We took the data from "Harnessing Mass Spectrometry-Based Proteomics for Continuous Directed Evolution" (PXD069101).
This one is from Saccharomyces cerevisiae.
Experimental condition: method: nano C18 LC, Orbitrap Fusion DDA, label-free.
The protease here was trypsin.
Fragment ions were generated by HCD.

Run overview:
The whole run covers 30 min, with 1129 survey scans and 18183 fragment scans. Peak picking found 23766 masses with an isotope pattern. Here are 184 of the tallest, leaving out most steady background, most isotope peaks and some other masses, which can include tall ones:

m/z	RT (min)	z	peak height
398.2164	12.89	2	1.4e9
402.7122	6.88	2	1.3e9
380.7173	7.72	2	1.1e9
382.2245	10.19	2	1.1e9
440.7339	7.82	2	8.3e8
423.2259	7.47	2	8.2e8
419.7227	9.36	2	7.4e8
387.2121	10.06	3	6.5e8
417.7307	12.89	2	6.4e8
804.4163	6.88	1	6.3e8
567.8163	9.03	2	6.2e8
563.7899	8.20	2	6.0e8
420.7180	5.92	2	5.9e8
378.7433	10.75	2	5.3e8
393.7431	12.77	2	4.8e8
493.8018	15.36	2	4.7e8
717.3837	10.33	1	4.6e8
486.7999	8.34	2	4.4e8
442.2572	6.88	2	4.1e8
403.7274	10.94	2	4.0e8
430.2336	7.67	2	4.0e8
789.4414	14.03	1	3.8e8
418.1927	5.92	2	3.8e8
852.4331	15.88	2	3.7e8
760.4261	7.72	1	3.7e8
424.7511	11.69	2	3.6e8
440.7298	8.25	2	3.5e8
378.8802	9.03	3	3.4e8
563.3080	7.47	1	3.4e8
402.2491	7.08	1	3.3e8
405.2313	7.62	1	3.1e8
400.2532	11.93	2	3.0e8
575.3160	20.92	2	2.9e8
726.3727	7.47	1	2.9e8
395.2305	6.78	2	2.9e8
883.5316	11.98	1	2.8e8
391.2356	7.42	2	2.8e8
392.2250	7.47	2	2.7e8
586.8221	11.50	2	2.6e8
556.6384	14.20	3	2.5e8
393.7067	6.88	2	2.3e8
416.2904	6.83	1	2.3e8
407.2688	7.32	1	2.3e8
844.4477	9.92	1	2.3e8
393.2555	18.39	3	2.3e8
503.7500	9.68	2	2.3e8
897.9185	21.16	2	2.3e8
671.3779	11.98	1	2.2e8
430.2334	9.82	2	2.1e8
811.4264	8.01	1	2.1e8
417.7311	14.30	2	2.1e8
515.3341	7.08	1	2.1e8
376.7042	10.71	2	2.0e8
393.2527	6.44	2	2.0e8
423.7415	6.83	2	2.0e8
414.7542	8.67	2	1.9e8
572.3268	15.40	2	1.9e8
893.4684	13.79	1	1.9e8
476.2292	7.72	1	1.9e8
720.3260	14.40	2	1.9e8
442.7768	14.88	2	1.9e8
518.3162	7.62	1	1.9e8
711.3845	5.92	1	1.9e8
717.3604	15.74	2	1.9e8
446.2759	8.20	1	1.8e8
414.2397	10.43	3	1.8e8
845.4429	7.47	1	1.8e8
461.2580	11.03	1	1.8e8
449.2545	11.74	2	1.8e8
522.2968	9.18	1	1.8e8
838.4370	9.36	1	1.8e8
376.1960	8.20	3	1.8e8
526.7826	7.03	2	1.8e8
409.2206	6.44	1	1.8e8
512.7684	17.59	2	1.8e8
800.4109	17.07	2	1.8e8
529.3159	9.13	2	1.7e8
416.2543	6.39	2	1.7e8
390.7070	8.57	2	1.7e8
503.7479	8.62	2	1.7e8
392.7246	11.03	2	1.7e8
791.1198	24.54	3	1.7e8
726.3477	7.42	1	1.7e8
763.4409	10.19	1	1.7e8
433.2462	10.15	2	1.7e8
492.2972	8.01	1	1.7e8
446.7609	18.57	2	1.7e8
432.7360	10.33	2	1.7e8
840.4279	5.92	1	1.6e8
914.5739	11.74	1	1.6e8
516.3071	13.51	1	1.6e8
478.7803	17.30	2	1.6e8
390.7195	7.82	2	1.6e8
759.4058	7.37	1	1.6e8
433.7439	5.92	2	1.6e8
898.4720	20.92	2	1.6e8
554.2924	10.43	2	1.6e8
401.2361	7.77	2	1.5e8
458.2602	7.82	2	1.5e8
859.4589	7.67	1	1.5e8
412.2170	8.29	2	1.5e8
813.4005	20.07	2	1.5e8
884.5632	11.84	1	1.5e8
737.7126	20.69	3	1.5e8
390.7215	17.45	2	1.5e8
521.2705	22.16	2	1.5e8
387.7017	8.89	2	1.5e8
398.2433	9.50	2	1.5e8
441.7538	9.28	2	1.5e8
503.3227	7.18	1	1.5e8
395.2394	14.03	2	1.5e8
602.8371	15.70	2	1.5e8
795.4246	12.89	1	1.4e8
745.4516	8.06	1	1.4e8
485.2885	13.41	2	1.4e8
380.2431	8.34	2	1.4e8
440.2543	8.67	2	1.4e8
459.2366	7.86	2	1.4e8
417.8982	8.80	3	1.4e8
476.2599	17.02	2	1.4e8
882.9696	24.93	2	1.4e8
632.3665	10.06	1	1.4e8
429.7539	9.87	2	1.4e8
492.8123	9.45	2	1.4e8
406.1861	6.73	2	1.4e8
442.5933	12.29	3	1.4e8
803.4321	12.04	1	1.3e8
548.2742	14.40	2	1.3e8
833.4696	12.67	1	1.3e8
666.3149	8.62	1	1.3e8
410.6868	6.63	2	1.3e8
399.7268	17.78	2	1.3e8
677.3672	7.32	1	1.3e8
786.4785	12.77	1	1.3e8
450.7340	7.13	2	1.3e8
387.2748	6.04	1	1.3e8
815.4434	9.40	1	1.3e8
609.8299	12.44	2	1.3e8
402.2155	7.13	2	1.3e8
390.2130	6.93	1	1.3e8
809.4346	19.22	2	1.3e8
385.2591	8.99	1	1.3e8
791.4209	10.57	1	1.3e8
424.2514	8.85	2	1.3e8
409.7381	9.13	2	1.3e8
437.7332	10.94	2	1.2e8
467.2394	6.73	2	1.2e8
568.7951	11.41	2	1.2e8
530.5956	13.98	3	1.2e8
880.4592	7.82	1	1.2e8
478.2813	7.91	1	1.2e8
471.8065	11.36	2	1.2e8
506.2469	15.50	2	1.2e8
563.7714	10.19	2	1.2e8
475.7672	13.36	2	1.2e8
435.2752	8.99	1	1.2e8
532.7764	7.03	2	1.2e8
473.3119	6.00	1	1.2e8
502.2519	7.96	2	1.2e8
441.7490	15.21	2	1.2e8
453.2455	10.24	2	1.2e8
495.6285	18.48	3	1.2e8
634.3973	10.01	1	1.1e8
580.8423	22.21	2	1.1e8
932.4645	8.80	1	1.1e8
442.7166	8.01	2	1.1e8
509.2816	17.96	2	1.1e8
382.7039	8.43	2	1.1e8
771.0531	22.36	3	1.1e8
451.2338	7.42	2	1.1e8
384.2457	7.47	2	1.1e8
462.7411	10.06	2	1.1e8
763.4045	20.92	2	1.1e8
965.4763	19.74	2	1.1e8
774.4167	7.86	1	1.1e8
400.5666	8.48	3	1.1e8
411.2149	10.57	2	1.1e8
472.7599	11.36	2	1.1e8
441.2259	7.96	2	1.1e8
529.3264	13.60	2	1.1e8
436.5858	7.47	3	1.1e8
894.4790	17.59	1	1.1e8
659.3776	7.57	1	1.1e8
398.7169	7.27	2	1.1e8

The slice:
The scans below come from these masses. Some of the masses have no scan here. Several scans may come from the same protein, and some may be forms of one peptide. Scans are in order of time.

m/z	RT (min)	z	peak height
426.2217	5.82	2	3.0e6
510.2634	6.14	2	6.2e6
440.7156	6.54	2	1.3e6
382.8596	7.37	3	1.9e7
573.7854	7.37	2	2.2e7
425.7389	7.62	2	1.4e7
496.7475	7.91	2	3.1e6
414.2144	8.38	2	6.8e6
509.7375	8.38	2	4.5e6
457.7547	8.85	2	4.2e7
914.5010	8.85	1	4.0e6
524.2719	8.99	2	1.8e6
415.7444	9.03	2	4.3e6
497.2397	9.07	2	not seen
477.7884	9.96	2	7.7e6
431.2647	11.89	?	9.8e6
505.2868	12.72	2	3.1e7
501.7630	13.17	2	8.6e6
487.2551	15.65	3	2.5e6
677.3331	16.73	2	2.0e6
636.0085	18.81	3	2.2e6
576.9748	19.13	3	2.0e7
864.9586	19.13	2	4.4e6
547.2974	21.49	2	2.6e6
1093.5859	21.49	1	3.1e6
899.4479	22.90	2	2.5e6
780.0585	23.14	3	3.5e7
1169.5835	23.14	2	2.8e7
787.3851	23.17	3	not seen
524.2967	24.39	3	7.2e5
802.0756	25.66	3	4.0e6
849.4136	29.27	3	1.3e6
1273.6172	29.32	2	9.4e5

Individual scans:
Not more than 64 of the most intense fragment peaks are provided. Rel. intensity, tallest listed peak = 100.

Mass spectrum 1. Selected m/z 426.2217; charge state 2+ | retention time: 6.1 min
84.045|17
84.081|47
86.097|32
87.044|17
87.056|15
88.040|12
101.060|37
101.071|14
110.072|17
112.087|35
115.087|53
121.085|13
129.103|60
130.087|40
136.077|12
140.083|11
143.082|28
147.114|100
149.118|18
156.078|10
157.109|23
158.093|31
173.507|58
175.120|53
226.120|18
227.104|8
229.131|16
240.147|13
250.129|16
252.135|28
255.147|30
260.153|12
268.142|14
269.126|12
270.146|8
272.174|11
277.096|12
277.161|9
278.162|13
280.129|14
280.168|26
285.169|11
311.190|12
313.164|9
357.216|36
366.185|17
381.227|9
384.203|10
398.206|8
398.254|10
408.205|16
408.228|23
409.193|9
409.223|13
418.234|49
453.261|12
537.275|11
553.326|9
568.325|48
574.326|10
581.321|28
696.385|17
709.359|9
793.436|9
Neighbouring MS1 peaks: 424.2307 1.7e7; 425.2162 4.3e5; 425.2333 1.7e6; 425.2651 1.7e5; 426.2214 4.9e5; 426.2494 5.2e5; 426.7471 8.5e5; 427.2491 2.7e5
Assignments: 147.114 is y1 +K; 537.275 is y5; 709.359 is y7 +AT; 143.082 is b2 +AA; 129.103 is y1-H2O; 130.087 is y1-NH3; 115.087 is a2; 84.081 is imm. K-NH3
Possible sequences:
1. AAATAAM[+15.9949]TK	probable, 90%
From: Elongation factor 3A (YEF3, P16521)

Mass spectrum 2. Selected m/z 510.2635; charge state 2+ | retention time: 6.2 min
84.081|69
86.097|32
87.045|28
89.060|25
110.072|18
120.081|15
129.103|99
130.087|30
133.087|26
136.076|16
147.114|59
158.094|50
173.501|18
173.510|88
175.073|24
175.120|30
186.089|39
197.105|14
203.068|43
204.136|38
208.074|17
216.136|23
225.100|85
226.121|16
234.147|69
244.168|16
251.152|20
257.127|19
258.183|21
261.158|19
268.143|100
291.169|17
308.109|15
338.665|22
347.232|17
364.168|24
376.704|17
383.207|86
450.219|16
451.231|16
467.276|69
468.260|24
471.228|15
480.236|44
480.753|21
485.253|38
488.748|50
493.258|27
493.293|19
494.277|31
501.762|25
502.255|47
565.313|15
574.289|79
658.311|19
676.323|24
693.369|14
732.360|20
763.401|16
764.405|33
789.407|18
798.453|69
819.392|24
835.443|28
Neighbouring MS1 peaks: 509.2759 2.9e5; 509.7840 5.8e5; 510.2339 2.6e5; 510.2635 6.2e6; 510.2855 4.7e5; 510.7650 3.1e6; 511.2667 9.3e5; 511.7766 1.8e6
Assignments: 147.114 is y1 +K; 763.401 is y8; 186.089 is b2 +NA; 257.127 is b3 +A; 129.103 is y1-H2O; 130.087 is y1-NH3; 574.289 is y6-NH3; 158.094 is a2; 84.081 is imm. K-NH3
Possible sequences:
1. NAAATTGASQK	probable, 90%
From: Valine--tRNA ligase, mitochondrial (VAS1, P07806)

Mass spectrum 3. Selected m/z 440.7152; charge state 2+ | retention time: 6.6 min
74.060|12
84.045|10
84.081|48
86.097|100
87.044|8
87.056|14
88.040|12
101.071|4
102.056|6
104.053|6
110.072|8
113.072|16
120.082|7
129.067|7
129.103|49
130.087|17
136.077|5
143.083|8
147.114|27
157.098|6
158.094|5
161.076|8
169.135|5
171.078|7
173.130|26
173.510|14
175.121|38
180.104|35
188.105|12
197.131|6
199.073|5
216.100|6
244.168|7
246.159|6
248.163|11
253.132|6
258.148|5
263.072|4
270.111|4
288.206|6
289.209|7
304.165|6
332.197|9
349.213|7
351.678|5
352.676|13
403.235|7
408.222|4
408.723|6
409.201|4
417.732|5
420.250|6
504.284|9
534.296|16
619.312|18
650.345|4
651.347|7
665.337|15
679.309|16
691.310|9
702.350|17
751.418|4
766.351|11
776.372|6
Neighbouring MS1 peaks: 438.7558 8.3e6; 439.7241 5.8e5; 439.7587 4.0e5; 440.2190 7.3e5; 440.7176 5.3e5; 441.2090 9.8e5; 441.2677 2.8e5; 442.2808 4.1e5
Assignments: 147.114 is y1 +K; 248.163 is y2 +T; 349.213 is y3 +T; 420.250 is y4 +A; 534.296 is y5 +N; 665.337 is y6 +M; 216.100 is b2 +NT; 129.103 is y1-H2O; 130.087 is y1-NH3; 199.073 is b2-NH3; 87.056 is a1; 188.105 is a2; 74.060 is imm. T; 84.081 is imm. K-NH3; 104.053 is imm. M
Possible sequences:
1. NTMNATTK	confident, 99%
From: Nucleolar complex protein 2 (NOC2, P39744)

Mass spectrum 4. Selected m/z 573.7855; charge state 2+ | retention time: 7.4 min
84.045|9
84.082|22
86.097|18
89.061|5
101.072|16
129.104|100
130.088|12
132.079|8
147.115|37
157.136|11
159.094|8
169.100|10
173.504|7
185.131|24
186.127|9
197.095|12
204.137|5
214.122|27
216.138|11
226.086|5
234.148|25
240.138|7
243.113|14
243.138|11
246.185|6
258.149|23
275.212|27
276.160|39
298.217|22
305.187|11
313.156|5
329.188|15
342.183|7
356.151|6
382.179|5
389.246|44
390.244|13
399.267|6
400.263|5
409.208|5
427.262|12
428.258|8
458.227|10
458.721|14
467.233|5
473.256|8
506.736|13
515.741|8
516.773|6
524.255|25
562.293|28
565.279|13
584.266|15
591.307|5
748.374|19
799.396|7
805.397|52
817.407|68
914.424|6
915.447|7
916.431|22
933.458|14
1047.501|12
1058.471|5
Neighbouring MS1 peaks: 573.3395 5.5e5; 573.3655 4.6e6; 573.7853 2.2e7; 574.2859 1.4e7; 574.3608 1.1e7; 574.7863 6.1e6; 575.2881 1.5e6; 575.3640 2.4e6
Assignments: 147.115 is y1 +K; 275.212 is y2 +K; 390.244 is y3 +D; 562.293 is y5 +GD; 748.374 is y6 +W; 805.397 is y7 +G; 933.458 is y8 +Q; 467.233 is y8++; 1047.501 is y9 +N; 524.255 is y9++; 214.122 is b2 +VN; 342.183 is b3 +Q; 129.104 is y1-H2O; 130.088 is y1-NH3; 915.447 is y8-H2O; 916.431 is y8-NH3; 458.227 is y8-H2O++; 458.721 is y8-NH3++; 515.741 is y9-NH3++; 197.095 is b2-NH3; 382.179 is b4-NH3; 186.127 is a2; 565.279 is precursor-NH3++; 84.045 is imm. Q-NH3; 84.082 is imm. K-NH3; 101.072 is imm. Q; 159.094 is imm. W
Possible sequences:
1. VNQGWGDDKK	confident, 99%
From: Suppressor protein STM1 (STM1, P39015)

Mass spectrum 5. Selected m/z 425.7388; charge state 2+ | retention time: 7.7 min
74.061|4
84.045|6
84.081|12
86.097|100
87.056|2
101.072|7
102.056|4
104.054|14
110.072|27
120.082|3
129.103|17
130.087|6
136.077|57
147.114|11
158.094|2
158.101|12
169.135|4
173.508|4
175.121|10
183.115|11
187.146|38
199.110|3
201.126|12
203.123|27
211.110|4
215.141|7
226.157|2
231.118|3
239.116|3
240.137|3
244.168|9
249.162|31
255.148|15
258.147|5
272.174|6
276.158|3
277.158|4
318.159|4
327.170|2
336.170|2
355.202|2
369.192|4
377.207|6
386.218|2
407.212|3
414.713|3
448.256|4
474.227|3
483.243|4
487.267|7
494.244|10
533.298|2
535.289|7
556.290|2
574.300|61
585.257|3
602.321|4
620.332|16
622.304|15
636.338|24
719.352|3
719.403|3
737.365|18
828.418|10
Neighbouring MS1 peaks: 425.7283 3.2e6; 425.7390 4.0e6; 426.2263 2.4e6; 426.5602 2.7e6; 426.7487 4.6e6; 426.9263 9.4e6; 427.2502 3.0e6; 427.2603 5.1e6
Assignments: 175.121 is y1 +R; 448.256 is y4 +SSV; 535.289 is y5 +S; 636.338 is y6 +T; 215.141 is b2 +TL; 158.094 is y1-NH3; 74.061 is a1; 187.146 is a2; 86.097 is imm. L/I
Possible sequences:
1. TLTSSSVR	probable, 95%
From: Long-chain-fatty-acid--CoA ligase 1 (FAA1, P30624)

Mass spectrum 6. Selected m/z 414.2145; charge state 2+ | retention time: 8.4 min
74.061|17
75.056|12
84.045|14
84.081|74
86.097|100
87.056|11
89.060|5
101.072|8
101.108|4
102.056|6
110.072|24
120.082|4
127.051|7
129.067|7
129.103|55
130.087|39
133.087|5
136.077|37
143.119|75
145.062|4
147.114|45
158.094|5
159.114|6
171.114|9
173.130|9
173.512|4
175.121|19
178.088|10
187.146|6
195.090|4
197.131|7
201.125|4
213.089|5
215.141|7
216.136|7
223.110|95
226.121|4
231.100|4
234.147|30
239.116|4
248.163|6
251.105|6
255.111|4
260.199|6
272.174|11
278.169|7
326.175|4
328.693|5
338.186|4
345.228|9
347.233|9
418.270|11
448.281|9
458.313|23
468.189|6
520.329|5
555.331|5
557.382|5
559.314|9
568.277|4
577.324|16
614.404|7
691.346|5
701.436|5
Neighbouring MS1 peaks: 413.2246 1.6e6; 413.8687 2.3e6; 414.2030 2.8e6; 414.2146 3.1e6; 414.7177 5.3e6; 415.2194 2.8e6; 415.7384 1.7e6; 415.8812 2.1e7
Assignments: 147.114 is y1 +K; 234.147 is y2 +S; 347.233 is y3 +L; 448.281 is y4 +T; 577.324 is y5 +E; 251.105 is b2 +SY; 129.103 is y1-H2O; 130.087 is y1-NH3; 216.136 is y2-H2O; 559.314 is y5-H2O; 223.110 is a2; 173.130 is internal LS-CO; 187.146 is internal TL-CO; 197.131 is internal TL-H2O; 201.125 is internal LS; 213.089 is internal ET-H2O; 215.141 is internal TL; 231.100 is internal ET; 74.061 is imm. T; 84.045 is imm. E-H2O; 84.081 is imm. K-NH3; 86.097 is imm. L/I; 101.108 is imm. K; 102.056 is imm. E; 136.077 is imm. Y
Possible sequences:
1. SYETLSK	confident, 99%
From: V-type proton ATPase subunit C (VMA5, P31412)

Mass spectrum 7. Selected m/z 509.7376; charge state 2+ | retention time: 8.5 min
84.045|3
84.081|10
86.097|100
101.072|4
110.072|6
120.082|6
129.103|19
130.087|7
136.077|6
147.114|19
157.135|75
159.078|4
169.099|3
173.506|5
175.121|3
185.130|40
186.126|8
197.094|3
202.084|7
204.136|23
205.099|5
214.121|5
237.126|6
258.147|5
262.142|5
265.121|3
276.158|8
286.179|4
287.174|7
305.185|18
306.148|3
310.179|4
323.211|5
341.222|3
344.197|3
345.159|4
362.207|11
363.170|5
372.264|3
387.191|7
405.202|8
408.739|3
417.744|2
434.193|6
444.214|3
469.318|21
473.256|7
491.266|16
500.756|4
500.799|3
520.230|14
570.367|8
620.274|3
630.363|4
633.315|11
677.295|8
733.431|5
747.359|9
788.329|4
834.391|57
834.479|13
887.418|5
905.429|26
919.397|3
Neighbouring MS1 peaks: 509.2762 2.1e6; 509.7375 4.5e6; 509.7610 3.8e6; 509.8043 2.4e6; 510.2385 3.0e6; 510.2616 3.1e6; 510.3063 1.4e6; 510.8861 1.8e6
Compared with scan 4, the neutral mass is about 128.10 Da lighter. Recurring here: scan 4's b2 and y1. Shifted by that mass: that scan's y3 to 262.142 (y2 here), y5 to 434.193 (y4 here), y6 to 620.274 (y5 here), y7 to 677.295 (y6 here), y9 to 919.397 (y8 here).
Assignments: 147.114 is y1 +K; 262.142 is y2 +D; 434.193 is y4 +GD; 620.274 is y5 +W; 677.295 is y6 +G; 919.397 is y8 +NQ; 214.121 is b2 +VN; 129.103 is y1-H2O; 130.087 is y1-NH3; 788.329 is y7-NH3; 197.094 is b2-NH3; 186.126 is a2; 84.045 is imm. Q-NH3; 84.081 is imm. K-NH3; 101.072 is imm. Q
Possible sequences:
1. VNQGWGDDK	probable, 90%
From: Suppressor protein STM1 (STM1, P39015)

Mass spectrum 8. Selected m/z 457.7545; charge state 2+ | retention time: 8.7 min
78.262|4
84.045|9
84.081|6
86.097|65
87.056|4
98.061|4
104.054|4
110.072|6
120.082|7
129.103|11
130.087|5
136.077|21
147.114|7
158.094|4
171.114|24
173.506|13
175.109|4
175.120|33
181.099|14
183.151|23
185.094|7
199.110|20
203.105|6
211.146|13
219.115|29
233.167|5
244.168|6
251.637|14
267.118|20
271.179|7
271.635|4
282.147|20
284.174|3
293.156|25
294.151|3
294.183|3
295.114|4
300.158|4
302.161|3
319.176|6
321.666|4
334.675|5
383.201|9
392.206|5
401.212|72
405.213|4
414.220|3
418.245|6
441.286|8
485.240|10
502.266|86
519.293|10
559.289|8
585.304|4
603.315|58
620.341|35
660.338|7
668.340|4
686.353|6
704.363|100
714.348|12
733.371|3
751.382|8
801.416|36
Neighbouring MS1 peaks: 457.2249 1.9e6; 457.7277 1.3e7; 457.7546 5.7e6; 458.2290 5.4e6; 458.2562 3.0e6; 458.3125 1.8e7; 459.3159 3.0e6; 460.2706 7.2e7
Assignments: 175.120 is y1 +R; 405.213 is y3 +TE; 502.266 is y4 +P; 251.637 is y4++; 603.315 is y5 +T; 302.161 is y5++; 704.363 is y6 +T; 801.416 is y7 +P; 401.212 is y7++; 211.146 is b2 +LP; 158.094 is y1-NH3; 485.240 is y4-NH3; 585.304 is y5-H2O; 293.156 is y5-H2O++; 686.353 is y6-H2O; 392.206 is y7-H2O++; 294.183 is b3-H2O; 183.151 is a2; 171.114 is internal PT-CO; 175.109 is internal TT-CO; 181.099 is internal PT-H2O; 185.094 is internal TT-H2O; 199.110 is internal PT; 203.105 is internal TT; 282.147 is internal PTT-H2O; 300.158 is internal PTT; 84.045 is imm. E-H2O; 86.097 is imm. L/I
Possible sequences:
1. LPTTPTER	confident, 99%
From: Glucokinase-1 (GLK1, P17709)

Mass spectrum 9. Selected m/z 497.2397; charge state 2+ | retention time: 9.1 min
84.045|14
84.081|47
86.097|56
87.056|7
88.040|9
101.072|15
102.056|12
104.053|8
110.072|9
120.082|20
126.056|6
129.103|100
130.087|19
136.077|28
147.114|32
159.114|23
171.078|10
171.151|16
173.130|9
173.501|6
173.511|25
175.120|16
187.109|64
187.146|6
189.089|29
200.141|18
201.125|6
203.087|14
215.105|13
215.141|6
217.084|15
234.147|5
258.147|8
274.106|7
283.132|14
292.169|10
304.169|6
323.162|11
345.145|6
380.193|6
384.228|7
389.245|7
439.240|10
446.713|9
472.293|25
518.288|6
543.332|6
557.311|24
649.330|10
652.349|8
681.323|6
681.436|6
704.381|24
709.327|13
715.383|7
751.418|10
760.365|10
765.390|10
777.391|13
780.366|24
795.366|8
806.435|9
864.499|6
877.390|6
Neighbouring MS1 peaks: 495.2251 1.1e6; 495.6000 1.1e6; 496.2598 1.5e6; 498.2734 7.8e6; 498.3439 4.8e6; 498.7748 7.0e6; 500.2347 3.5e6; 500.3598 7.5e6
Assignments: 147.114 is y1 +K; 389.245 is y3 +LE; 518.288 is y4 +E; 649.330 is y5 +M; 777.391 is y6 +Q; 217.084 is b2 +SE; 345.145 is b3 +Q; 129.103 is y1-H2O; 130.087 is y1-NH3; 258.147 is y2-H2O; 760.365 is y6-NH3; 380.193 is y6-H2O++; 189.089 is a2; 84.045 is imm. E-H2O; 84.081 is imm. K-NH3; 86.097 is imm. L/I; 101.072 is imm. Q; 102.056 is imm. E; 104.053 is imm. M
Possible sequences:
1. SEQMELEK	probable, 90%
From: Nucleolar complex protein 2 (NOC2, P39744)

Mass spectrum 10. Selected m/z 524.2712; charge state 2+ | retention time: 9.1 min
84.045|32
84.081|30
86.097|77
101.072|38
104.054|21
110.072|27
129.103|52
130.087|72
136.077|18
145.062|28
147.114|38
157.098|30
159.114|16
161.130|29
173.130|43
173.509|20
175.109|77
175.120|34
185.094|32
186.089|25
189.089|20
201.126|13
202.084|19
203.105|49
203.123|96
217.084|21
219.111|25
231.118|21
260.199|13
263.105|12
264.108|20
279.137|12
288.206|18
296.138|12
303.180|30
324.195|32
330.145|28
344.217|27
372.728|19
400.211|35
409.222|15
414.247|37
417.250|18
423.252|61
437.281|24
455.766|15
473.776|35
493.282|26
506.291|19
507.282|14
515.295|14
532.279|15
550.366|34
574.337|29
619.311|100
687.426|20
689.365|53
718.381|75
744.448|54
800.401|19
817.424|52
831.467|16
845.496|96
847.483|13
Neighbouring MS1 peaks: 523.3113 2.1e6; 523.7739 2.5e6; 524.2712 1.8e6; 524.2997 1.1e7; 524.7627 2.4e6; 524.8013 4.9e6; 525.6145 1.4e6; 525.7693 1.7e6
Assignments: 175.120 is y1 +R; 303.180 is y3 +AG; 574.337 is y6 +GTI; 689.365 is y7 +N[+0.9840]; 817.424 is y8 +Q; 231.118 is b2 +MV; 800.401 is y8-NH3; 400.211 is y8-H2O++; 203.123 is a2; 84.045 is imm. Q-NH3; 86.097 is imm. L/I; 101.072 is imm. Q; 104.054 is imm. M
Possible sequences:
1. MVQN[+0.9840]GTIAGR	confident, 98%
From: RuvB-like protein 2 (RVB2, Q12464)

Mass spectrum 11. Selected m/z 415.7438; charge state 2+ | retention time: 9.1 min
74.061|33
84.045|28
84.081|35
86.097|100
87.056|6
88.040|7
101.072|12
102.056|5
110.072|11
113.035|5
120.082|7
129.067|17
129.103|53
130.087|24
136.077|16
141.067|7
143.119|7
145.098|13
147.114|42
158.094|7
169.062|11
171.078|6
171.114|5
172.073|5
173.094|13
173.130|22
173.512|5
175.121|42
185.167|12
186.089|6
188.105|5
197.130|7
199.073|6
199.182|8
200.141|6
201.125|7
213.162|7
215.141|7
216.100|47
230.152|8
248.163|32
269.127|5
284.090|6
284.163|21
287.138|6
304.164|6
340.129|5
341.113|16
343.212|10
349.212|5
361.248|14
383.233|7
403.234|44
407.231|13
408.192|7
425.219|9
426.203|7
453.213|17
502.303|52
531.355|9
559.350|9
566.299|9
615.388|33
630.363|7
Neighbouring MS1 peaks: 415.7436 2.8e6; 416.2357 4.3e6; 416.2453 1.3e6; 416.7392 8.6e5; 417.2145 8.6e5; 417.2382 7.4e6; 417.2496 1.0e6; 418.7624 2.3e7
Assignments: 175.121 is y1 +R; 304.164 is y2 +E; 403.234 is y3 +V; 502.303 is y4 +V; 615.388 is y5 +I; 216.100 is b2 +TN; 158.094 is y1-NH3; 287.138 is y2-NH3; 199.073 is b2-NH3; 74.061 is a1; 188.105 is a2; 407.231 is precursor-NH3++; 84.045 is imm. E-H2O; 86.097 is imm. L/I; 87.056 is imm. N; 102.056 is imm. E
Possible sequences:
1. TNIVVER	confident, 99%
From: Heterogeneous nuclear rnp K-like protein 2 (HEK2, P38199)

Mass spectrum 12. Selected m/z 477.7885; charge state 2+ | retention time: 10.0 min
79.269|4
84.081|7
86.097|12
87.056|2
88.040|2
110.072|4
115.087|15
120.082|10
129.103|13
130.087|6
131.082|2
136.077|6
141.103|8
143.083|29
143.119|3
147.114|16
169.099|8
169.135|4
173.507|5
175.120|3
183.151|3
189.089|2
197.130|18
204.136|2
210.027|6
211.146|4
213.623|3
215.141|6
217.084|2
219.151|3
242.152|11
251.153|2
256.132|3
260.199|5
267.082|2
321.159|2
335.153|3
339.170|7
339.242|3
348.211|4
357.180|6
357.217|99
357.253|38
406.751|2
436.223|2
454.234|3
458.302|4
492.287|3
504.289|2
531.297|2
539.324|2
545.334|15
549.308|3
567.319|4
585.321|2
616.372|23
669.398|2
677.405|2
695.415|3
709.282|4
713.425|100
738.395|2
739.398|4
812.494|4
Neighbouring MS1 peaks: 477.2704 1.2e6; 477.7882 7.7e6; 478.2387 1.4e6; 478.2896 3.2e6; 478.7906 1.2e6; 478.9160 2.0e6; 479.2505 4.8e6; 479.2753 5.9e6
Assignments: 147.114 is y1 +K; 260.199 is y2 +I; 616.372 is y5 +QDI; 211.146 is b2 +IP; 129.103 is y1-H2O; 130.087 is y1-NH3; 669.398 is y6-H2O; 183.151 is a2; 84.081 is imm. K-NH3; 86.097 is imm. L/I; 88.040 is imm. D
Possible sequences:
1. IPGAQDIIK	unlikely, 35%
From: Cytochrome B translational activator CBS2 (CBS2, P14905), if the peptide is right

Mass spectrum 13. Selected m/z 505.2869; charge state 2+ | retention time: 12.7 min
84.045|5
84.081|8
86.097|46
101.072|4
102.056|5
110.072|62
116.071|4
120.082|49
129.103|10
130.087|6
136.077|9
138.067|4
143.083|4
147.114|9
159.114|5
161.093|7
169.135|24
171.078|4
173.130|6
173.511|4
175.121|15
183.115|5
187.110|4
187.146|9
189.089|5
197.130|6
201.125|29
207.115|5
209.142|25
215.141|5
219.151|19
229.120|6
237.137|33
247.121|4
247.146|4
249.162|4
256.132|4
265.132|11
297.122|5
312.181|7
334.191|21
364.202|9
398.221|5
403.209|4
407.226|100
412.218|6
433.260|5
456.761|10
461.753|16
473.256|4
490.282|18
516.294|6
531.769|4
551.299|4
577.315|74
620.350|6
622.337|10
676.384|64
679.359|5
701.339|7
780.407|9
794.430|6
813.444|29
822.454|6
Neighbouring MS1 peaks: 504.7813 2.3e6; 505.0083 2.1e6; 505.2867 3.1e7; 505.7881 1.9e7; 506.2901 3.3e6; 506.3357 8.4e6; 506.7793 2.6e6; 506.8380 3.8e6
Assignments: 175.121 is y1 +R; 490.282 is y4 +PAF; 577.315 is y5 +S; 676.384 is y6 +V; 813.444 is y7 +H; 407.226 is y7++; 456.761 is y8++ +V; 197.130 is b2 +PV; 334.191 is b3 +H; 433.260 is b4 +V; 473.256 is y4-NH3; 398.221 is y7-H2O++; 169.135 is a2; 159.114 is internal VS-CO; 187.110 is internal VS; 209.142 is internal VH-CO; 237.137 is internal VH; 256.132 is internal SPA; 110.072 is imm. H; 120.082 is imm. F
Possible sequences:
1. PVHVSPAFR	confident, 99%
From: Small ribosomal subunit protein uS17A (RPS11A, P0CX47)

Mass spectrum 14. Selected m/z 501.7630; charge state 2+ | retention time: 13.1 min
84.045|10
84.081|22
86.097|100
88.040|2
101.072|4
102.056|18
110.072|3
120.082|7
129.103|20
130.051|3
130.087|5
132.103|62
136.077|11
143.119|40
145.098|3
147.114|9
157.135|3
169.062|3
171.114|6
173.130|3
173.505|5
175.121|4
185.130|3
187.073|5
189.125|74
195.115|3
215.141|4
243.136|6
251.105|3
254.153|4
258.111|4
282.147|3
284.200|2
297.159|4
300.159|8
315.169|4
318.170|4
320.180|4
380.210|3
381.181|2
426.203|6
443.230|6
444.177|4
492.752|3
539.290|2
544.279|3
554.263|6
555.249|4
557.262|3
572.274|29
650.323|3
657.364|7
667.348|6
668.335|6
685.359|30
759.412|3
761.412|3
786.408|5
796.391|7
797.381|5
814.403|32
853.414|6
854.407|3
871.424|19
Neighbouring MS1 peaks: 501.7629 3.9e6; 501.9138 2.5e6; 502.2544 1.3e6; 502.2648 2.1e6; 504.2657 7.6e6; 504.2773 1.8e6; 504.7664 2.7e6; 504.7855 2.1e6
Assignments: 132.103 is y1 +L; 189.125 is y2 +G; 318.170 is y3 +E; 315.169 is b3 +KGE; 443.230 is b4 +Q; 572.274 is b5 +E; 685.359 is b6 +L; 814.403 is b7 +E; 871.424 is b8 +G; 171.114 is y2-H2O; 300.159 is y3-H2O; 297.159 is b3-H2O; 426.203 is b4-NH3; 554.263 is b5-H2O; 555.249 is b5-NH3; 667.348 is b6-H2O; 668.335 is b6-NH3; 796.391 is b7-H2O; 797.381 is b7-NH3; 853.414 is b8-H2O; 544.279 is a5; 657.364 is a6; 786.408 is a7; 169.062 is internal GE-H2O; 187.073 is internal GE; 215.141 is internal EL-CO; 243.136 is internal EL; 258.111 is internal EQ; 444.177 is internal GEQE; 84.045 is imm. E-H2O; 84.081 is imm. K-NH3; 86.097 is imm. L/I; 101.072 is imm. Q; 102.056 is imm. E
Possible sequences:
1. KGEQELEGL	confident, 99%
From: Small ribosomal subunit protein eS6A (RPS6A, P0CX37)

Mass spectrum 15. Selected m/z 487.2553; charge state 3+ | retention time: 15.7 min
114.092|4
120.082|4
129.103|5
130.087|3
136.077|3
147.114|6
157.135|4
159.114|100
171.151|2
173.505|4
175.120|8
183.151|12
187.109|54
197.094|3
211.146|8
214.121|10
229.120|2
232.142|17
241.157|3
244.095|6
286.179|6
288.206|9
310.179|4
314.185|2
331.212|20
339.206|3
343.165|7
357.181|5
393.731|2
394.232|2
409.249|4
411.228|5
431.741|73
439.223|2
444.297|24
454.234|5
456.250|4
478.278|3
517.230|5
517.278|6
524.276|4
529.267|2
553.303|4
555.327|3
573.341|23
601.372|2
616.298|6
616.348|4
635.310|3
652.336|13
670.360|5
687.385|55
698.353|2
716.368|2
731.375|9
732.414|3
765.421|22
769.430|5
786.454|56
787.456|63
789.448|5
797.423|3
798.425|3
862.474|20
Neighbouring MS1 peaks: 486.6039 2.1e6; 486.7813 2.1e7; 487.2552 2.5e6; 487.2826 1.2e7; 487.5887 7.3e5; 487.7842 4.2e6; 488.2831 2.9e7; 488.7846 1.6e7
Assignments: 175.120 is y1 +R; 288.206 is y2 +L; 517.278 is y4 +ND; 616.348 is y5 +V; 731.375 is y6 +D; 517.230 is b5; 616.298 is b6 +V; 529.267 is b10++
Possible sequences:
1. SKDDAVIDVNDLR	probable, 90%
From: Signal peptidase complex subunit 3 (SPC3, Q12133)

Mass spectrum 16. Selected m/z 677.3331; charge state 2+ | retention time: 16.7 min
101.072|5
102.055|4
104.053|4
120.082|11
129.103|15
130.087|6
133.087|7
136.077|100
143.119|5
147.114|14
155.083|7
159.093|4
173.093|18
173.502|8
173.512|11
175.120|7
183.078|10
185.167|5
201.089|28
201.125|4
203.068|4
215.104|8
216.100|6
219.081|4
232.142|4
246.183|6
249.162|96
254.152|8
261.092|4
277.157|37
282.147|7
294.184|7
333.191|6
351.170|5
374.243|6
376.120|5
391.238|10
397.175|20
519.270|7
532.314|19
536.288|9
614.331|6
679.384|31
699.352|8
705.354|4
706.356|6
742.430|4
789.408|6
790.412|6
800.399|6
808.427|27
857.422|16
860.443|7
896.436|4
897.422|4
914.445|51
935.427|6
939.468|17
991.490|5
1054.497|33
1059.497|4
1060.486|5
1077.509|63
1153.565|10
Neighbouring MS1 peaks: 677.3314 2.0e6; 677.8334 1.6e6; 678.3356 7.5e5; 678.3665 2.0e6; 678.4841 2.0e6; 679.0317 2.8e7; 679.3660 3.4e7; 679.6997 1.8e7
Assignments: 147.114 is y1 +K; 246.183 is y2 +V; 374.243 is y4 +GA; 532.314 is y6 +GT; 679.384 is y7 +F; 808.427 is y8 +E; 939.468 is y9 +M; 1054.497 is y10 +D; 1153.565 is y11 +V; 201.089 is b2 +EA; 129.103 is y1-H2O; 130.087 is y1-NH3; 790.412 is y8-H2O; 183.078 is b2-H2O; 282.147 is b3-H2O; 397.175 is b4-H2O; 102.055 is a1; 173.093 is a2; 216.100 is internal GTG; 376.120 is internal DME; 104.053 is imm. M; 120.082 is imm. F
Possible sequences:
1. EAVDMEFGTGAVK	probable, 90%
From: Valine--tRNA ligase, mitochondrial (VAS1, P07806)

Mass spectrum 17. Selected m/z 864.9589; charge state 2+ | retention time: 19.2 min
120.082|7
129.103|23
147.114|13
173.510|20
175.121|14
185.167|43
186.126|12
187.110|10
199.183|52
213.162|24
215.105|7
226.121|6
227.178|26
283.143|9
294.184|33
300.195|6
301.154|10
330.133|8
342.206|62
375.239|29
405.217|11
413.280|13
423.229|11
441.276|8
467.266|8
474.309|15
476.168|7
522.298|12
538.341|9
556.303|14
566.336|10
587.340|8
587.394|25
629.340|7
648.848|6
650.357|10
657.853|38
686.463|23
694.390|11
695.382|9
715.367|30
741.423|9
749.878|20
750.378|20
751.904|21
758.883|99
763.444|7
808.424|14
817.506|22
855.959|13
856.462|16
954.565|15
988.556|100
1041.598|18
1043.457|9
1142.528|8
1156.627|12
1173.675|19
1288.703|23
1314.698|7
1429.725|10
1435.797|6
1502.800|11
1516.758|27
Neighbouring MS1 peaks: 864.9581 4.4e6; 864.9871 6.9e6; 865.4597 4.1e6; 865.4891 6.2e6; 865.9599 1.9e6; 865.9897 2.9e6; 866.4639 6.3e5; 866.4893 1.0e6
Assignments: 175.121 is y1 +R; 375.239 is y3 +SL; 474.309 is y4 +V; 587.394 is y5 +L; 686.463 is y6 +V; 817.506 is y7 +M; 954.565 is y8 +H; 1041.598 is y9 +S; 1156.627 is y10 +D; 629.340 is y11++ +T; 1314.698 is y12 +G; 657.853 is y12++; 1429.725 is y13 +D; 715.367 is y13++; 1516.758 is y14 +S; 758.883 is y14++; 808.424 is y15++ +V; 213.162 is b2 +LV; 300.195 is b3 +S; 1043.457 is b10; 1142.528 is b11 +V; 648.848 is y12-H2O++; 749.878 is y14-H2O++; 185.167 is a2; 855.959 is precursor-H2O++; 187.110 is internal VS; 413.280 is internal LVSL; 750.378 is y14-H2O++ isotope; 856.462 is precursor-H2O++ isotope
Possible sequences:
1. LVSDGTDSHMVLVSLR	confident, 99%
From: Serine hydroxymethyltransferase, cytosolic (SHM2, P37291) (or a close relative)

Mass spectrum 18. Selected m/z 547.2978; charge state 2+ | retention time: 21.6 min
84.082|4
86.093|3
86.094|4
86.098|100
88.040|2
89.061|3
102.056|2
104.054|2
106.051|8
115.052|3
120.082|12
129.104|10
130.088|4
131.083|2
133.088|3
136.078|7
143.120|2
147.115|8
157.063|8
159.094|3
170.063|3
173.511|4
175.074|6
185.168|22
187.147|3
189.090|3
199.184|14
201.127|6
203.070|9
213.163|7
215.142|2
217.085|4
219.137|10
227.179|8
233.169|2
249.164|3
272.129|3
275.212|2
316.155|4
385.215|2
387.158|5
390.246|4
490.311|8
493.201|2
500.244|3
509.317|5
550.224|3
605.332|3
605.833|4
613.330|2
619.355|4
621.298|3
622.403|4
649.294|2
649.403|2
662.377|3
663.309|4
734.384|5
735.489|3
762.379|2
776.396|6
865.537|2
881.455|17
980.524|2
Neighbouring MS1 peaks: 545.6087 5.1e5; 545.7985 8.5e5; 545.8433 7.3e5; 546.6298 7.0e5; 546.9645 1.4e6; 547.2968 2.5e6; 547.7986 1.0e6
Assignments: 147.115 is y1 +K; 649.403 is y5; 203.070 is b2 +SD; 130.088 is y1-NH3; 175.074 is a2; 84.082 is imm. K-NH3; 86.098 is imm. L/I; 88.040 is imm. D; 102.056 is imm. E; 120.082 is imm. F
Possible sequences:
1. SDELFLEIK	probable, 90%
From: Importin alpha re-exporter (CSE1, P33307)

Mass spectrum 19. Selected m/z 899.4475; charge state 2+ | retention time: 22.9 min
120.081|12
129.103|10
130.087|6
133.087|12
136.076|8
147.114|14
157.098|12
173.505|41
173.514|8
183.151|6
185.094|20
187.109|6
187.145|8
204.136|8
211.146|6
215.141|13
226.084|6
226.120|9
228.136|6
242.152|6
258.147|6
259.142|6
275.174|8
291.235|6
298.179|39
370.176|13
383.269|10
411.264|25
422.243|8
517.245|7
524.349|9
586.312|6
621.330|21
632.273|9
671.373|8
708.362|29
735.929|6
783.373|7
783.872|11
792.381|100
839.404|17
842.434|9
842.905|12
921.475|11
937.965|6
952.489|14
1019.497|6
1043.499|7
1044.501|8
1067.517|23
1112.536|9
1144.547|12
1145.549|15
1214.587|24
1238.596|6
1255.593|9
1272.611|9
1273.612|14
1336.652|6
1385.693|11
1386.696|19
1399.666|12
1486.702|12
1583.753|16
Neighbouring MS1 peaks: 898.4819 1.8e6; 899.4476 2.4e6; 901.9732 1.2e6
Assignments: 147.114 is y1 +K; 621.330 is y5; 708.362 is y6 +S; 839.404 is y7 +M; 952.489 is y8 +L; 1067.517 is y9 +D; 1214.587 is y10 +F; 1399.666 is y12 +GQ; 1486.702 is y13 +S; 1583.753 is y14 +P; 792.381 is y14++; 842.905 is y15++ +T; 215.141 is b2 +IT; 129.103 is y1-H2O; 130.087 is y1-NH3; 258.147 is y2-H2O; 783.373 is y14-H2O++; 783.872 is y14-NH3++; 187.145 is a2; 157.098 is internal PS-CO; 185.094 is internal PS; 370.176 is internal PSGQ; 517.245 is internal PSGQF; 632.273 is internal PSGQFD; 120.081 is imm. F
Possible sequences:
1. ITPSGQFDLMSPTFEK	confident, 99%
From: ER membrane protein complex subunit 1 (EMC1, P25574)

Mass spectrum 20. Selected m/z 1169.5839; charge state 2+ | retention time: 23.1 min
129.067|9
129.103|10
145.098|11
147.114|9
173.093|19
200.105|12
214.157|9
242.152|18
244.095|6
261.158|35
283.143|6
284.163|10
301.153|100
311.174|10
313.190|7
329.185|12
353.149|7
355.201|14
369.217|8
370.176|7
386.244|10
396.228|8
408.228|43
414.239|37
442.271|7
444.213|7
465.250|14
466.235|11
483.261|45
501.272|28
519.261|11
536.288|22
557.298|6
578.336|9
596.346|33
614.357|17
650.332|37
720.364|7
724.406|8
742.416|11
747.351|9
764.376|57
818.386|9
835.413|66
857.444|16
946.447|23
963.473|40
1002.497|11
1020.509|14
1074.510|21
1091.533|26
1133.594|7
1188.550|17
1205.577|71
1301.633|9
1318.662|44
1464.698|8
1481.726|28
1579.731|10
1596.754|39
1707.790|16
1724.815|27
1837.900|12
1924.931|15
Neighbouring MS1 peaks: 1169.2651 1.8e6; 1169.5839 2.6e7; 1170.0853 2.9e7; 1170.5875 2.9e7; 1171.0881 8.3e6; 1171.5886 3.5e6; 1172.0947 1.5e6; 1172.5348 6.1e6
Assignments: 147.114 is y1 +K; 261.158 is y2 +N; 408.228 is y3 +F; 536.288 is y4 +Q; 650.332 is y5 +N; 764.376 is y6 +N; 835.413 is y7 +A; 963.473 is y8 +Q; 1091.533 is y9 +Q; 1205.577 is y10 +N; 1318.662 is y11 +L; 1481.726 is y12 +Y; 1596.754 is y13 +D; 1724.815 is y14 +Q; 1837.900 is y15 +L; 1924.931 is y16 +S; 173.093 is b2 +TA; 301.153 is b3 +Q; 414.239 is b4 +L; 501.272 is b5 +S; 614.357 is b6 +L; 742.416 is b7 +Q; 857.444 is b8 +D; 1020.509 is b9 +Y; 1133.594 is b10 +L; 129.103 is y1-H2O; 519.261 is y4-NH3; 747.351 is y6-NH3; 818.386 is y7-NH3; 946.447 is y8-NH3; 1074.510 is y9-NH3; 1188.550 is y10-NH3; 1301.633 is y11-NH3; 1464.698 is y12-NH3; 1579.731 is y13-NH3; 1707.790 is y14-NH3; 283.143 is b3-H2O; 396.228 is b4-H2O; 483.261 is b5-H2O; 596.346 is b6-H2O; 724.406 is b7-H2O; 1002.497 is b9-H2O; 145.098 is a2; 386.244 is a4; 200.105 is internal AQ; 214.157 is internal QL-CO; 242.152 is internal QL; 244.095 is internal QD; 311.174 is internal QLS-H2O; 313.190 is internal AQL; 329.185 is internal QLS; 442.271 is internal QLSL; 444.213 is internal SLQD
Possible sequences:
1. TAQLSLQDYLNQQANNQFNK	confident, 99%
From: Suppressor protein STM1 (STM1, P39015)

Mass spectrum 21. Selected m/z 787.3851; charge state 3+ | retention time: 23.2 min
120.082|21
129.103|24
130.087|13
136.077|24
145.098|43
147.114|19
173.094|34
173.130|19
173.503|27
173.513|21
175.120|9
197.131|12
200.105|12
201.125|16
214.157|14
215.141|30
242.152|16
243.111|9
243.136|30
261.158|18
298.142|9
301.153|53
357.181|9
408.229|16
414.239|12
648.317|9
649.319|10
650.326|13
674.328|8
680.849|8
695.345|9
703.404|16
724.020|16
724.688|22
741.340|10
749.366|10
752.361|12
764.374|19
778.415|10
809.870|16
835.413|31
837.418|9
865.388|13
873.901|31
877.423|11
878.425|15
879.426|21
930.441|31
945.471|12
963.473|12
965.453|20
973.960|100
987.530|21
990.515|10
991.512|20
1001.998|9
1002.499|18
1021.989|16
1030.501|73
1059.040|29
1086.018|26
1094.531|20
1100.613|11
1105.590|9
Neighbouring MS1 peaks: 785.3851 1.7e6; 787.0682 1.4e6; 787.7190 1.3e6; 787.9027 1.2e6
Relative to scan 20, the neutral mass is about 21.98 Da heavier. Recurring here: scan 20's b4, y1, y2, y3, y5, y6, y7 and y8. Moved by the same mass: scan 20's b8 to 879.426.
Assignments: 147.114 is y1 +K; 261.158 is y2 +N; 408.229 is y3 +F; 650.326 is y5 +NQ; 764.374 is y6 +N; 835.413 is y7 +A; 963.473 is y8 +Q; 809.870 is y13++; 873.901 is y14++ +Q; 930.441 is y15++ +L; 973.960 is y16++ +S; 1030.501 is y17++ +L; 1094.531 is y18++ +Q; 173.094 is b2 +TA; 301.153 is b3 +Q; 414.239 is b4 +L; 879.426 is b8; 129.103 is y1-H2O; 130.087 is y1-NH3; 865.388 is y14-NH3++; 965.453 is y16-NH3++; 1021.989 is y17-NH3++; 1086.018 is y18-NH3++; 145.098 is a2; 173.130 is internal LS-CO; 200.105 is internal AQ; 201.125 is internal LS; 214.157 is internal QL-CO; 242.152 is internal QL; 243.111 is internal NQ; 120.082 is imm. F; 136.077 is imm. Y
Possible sequences:
1. TAQLSLQDYLNQQANNQFNK and a sodium ion in place of a proton (+21.982 Da), position not fixed by the fragments	probable, 90%
From: Suppressor protein STM1 (STM1, P39015)

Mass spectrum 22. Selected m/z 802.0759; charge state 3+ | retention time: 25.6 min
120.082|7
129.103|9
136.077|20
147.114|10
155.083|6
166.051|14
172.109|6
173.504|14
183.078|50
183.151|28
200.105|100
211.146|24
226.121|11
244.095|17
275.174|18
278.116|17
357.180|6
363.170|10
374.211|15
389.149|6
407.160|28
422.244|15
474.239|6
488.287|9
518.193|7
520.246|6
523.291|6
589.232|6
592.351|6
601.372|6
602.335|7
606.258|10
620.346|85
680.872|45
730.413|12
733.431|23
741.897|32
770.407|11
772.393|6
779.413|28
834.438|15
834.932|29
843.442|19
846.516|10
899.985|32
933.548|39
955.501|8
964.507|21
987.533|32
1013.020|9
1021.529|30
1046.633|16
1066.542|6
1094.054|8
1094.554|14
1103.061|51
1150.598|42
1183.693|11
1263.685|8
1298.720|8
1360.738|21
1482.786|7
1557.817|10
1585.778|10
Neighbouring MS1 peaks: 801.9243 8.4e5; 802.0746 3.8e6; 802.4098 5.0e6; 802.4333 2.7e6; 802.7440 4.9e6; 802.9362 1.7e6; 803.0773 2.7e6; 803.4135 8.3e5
Assignments: nothing assigned
Possible sequences: none found

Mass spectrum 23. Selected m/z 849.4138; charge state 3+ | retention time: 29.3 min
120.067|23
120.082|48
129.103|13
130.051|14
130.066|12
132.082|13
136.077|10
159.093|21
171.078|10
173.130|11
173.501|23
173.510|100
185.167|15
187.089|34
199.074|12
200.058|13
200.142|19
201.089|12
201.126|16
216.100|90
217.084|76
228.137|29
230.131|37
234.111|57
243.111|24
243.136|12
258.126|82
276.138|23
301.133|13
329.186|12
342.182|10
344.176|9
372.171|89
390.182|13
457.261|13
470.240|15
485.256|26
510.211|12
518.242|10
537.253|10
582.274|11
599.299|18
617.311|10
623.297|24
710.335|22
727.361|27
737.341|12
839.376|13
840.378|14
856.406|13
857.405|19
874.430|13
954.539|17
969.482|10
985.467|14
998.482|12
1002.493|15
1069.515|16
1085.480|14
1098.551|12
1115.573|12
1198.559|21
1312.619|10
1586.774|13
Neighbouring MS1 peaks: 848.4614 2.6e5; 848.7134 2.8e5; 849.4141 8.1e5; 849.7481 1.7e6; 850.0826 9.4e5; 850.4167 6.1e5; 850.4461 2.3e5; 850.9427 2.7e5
Assignments: 120.067 is y1 +T; 234.111 is y2 +N; 856.406 is y8; 969.482 is y9 +I; 258.126 is b2 +AW; 372.171 is b3 +N; 485.256 is b4 +L; 599.299 is b5 +N; 727.361 is b6 +Q; 874.430 is b7 +F; 1002.493 is b8 +Q; 1115.573 is b9 +I; 216.100 is y2-H2O; 217.084 is y2-NH3; 329.186 is y3-H2O; 839.376 is y8-NH3; 582.274 is b5-NH3; 710.335 is b6-NH3; 857.405 is b7-NH3; 985.467 is b8-NH3; 1098.551 is b9-NH3; 230.131 is a2; 344.176 is a3; 457.261 is a4; 200.142 is internal NL-CO; 201.089 is internal EA; 228.137 is internal NL; 243.111 is internal NQ; 243.136 is internal IE; 276.138 is internal QF; 301.133 is internal WN; 342.182 is internal NLN; 390.182 is internal NQF; 470.240 is internal NLNQ; 518.242 is internal NQFQ; 120.082 is imm. F; 159.093 is imm. W; 840.378 is y8-NH3 isotope
Possible sequences:
1. AWNLNQFQIEADFIGHNSNINT	confident, 99%
From: Small ribosomal subunit protein RACK1 (ASC1, P38011)

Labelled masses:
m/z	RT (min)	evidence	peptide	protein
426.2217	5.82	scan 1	AAATAAM[+15.9949]TK	YEF3
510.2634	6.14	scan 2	NAAATTGASQK	VAS1
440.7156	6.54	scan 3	NTMNATTK	NOC2
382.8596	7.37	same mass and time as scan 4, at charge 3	VNQGWGDDKK	STM1
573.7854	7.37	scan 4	VNQGWGDDKK	STM1
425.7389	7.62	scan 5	TLTSSSVR	FAA1
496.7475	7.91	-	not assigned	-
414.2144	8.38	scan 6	SYETLSK	VMA5
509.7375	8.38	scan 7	VNQGWGDDK	STM1
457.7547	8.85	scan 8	LPTTPTER	GLK1
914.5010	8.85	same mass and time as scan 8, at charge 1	LPTTPTER	GLK1
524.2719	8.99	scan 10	MVQN[+0.9840]GTIAGR	RVB2
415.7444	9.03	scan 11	TNIVVER	HEK2
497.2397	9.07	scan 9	SEQMELEK	NOC2
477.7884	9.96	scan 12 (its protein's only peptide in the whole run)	IPGAQDIIK (only a guess)	CBS2, if the peptide is right (rests on one peptide)
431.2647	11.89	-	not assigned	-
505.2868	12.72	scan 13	PVHVSPAFR	RPS11A
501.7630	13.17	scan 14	KGEQELEGL	RPS6A
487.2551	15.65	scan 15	SKDDAVIDVNDLR	SPC3
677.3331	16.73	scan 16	EAVDMEFGTGAVK	VAS1
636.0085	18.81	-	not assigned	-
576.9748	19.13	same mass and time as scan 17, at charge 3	LVSDGTDSHMVLVSLR	SHM2 (or a close relative)
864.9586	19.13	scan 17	LVSDGTDSHMVLVSLR	SHM2 (or a close relative)
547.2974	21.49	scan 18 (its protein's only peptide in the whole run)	SDELFLEIK	CSE1 (rests on one peptide)
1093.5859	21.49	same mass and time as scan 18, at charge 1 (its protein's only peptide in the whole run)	SDELFLEIK	CSE1 (rests on one peptide)
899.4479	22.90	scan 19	ITPSGQFDLMSPTFEK	EMC1
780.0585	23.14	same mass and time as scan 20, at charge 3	TAQLSLQDYLNQQANNQFNK	STM1
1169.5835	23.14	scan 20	TAQLSLQDYLNQQANNQFNK	STM1
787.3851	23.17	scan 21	TAQLSLQDYLNQQANNQFNK + a sodium ion in place of a proton (+21.982 Da) (site open)	STM1
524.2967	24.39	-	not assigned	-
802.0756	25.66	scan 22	not assigned	-
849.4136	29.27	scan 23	AWNLNQFQIEADFIGHNSNINT	ASC1
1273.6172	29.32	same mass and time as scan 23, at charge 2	AWNLNQFQIEADFIGHNSNINT	ASC1

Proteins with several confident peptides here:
- Scans 2 and 16: 2 peptides of Valine--tRNA ligase, mitochondrial (VAS1, P07806). These scans cover residues 101-111 and 424-436 of its 1104 residues.
- Scans 3 and 9: 2 peptides of Nucleolar complex protein 2 (NOC2, P39744). These scans cover residues 166-173 and 415-422 of its 710 residues.
- Scans 4, 7, 20 and 21: 3 peptides of Suppressor protein STM1 (STM1, P39015). These scans cover residues 106-115 and 146-165 of its 273 residues.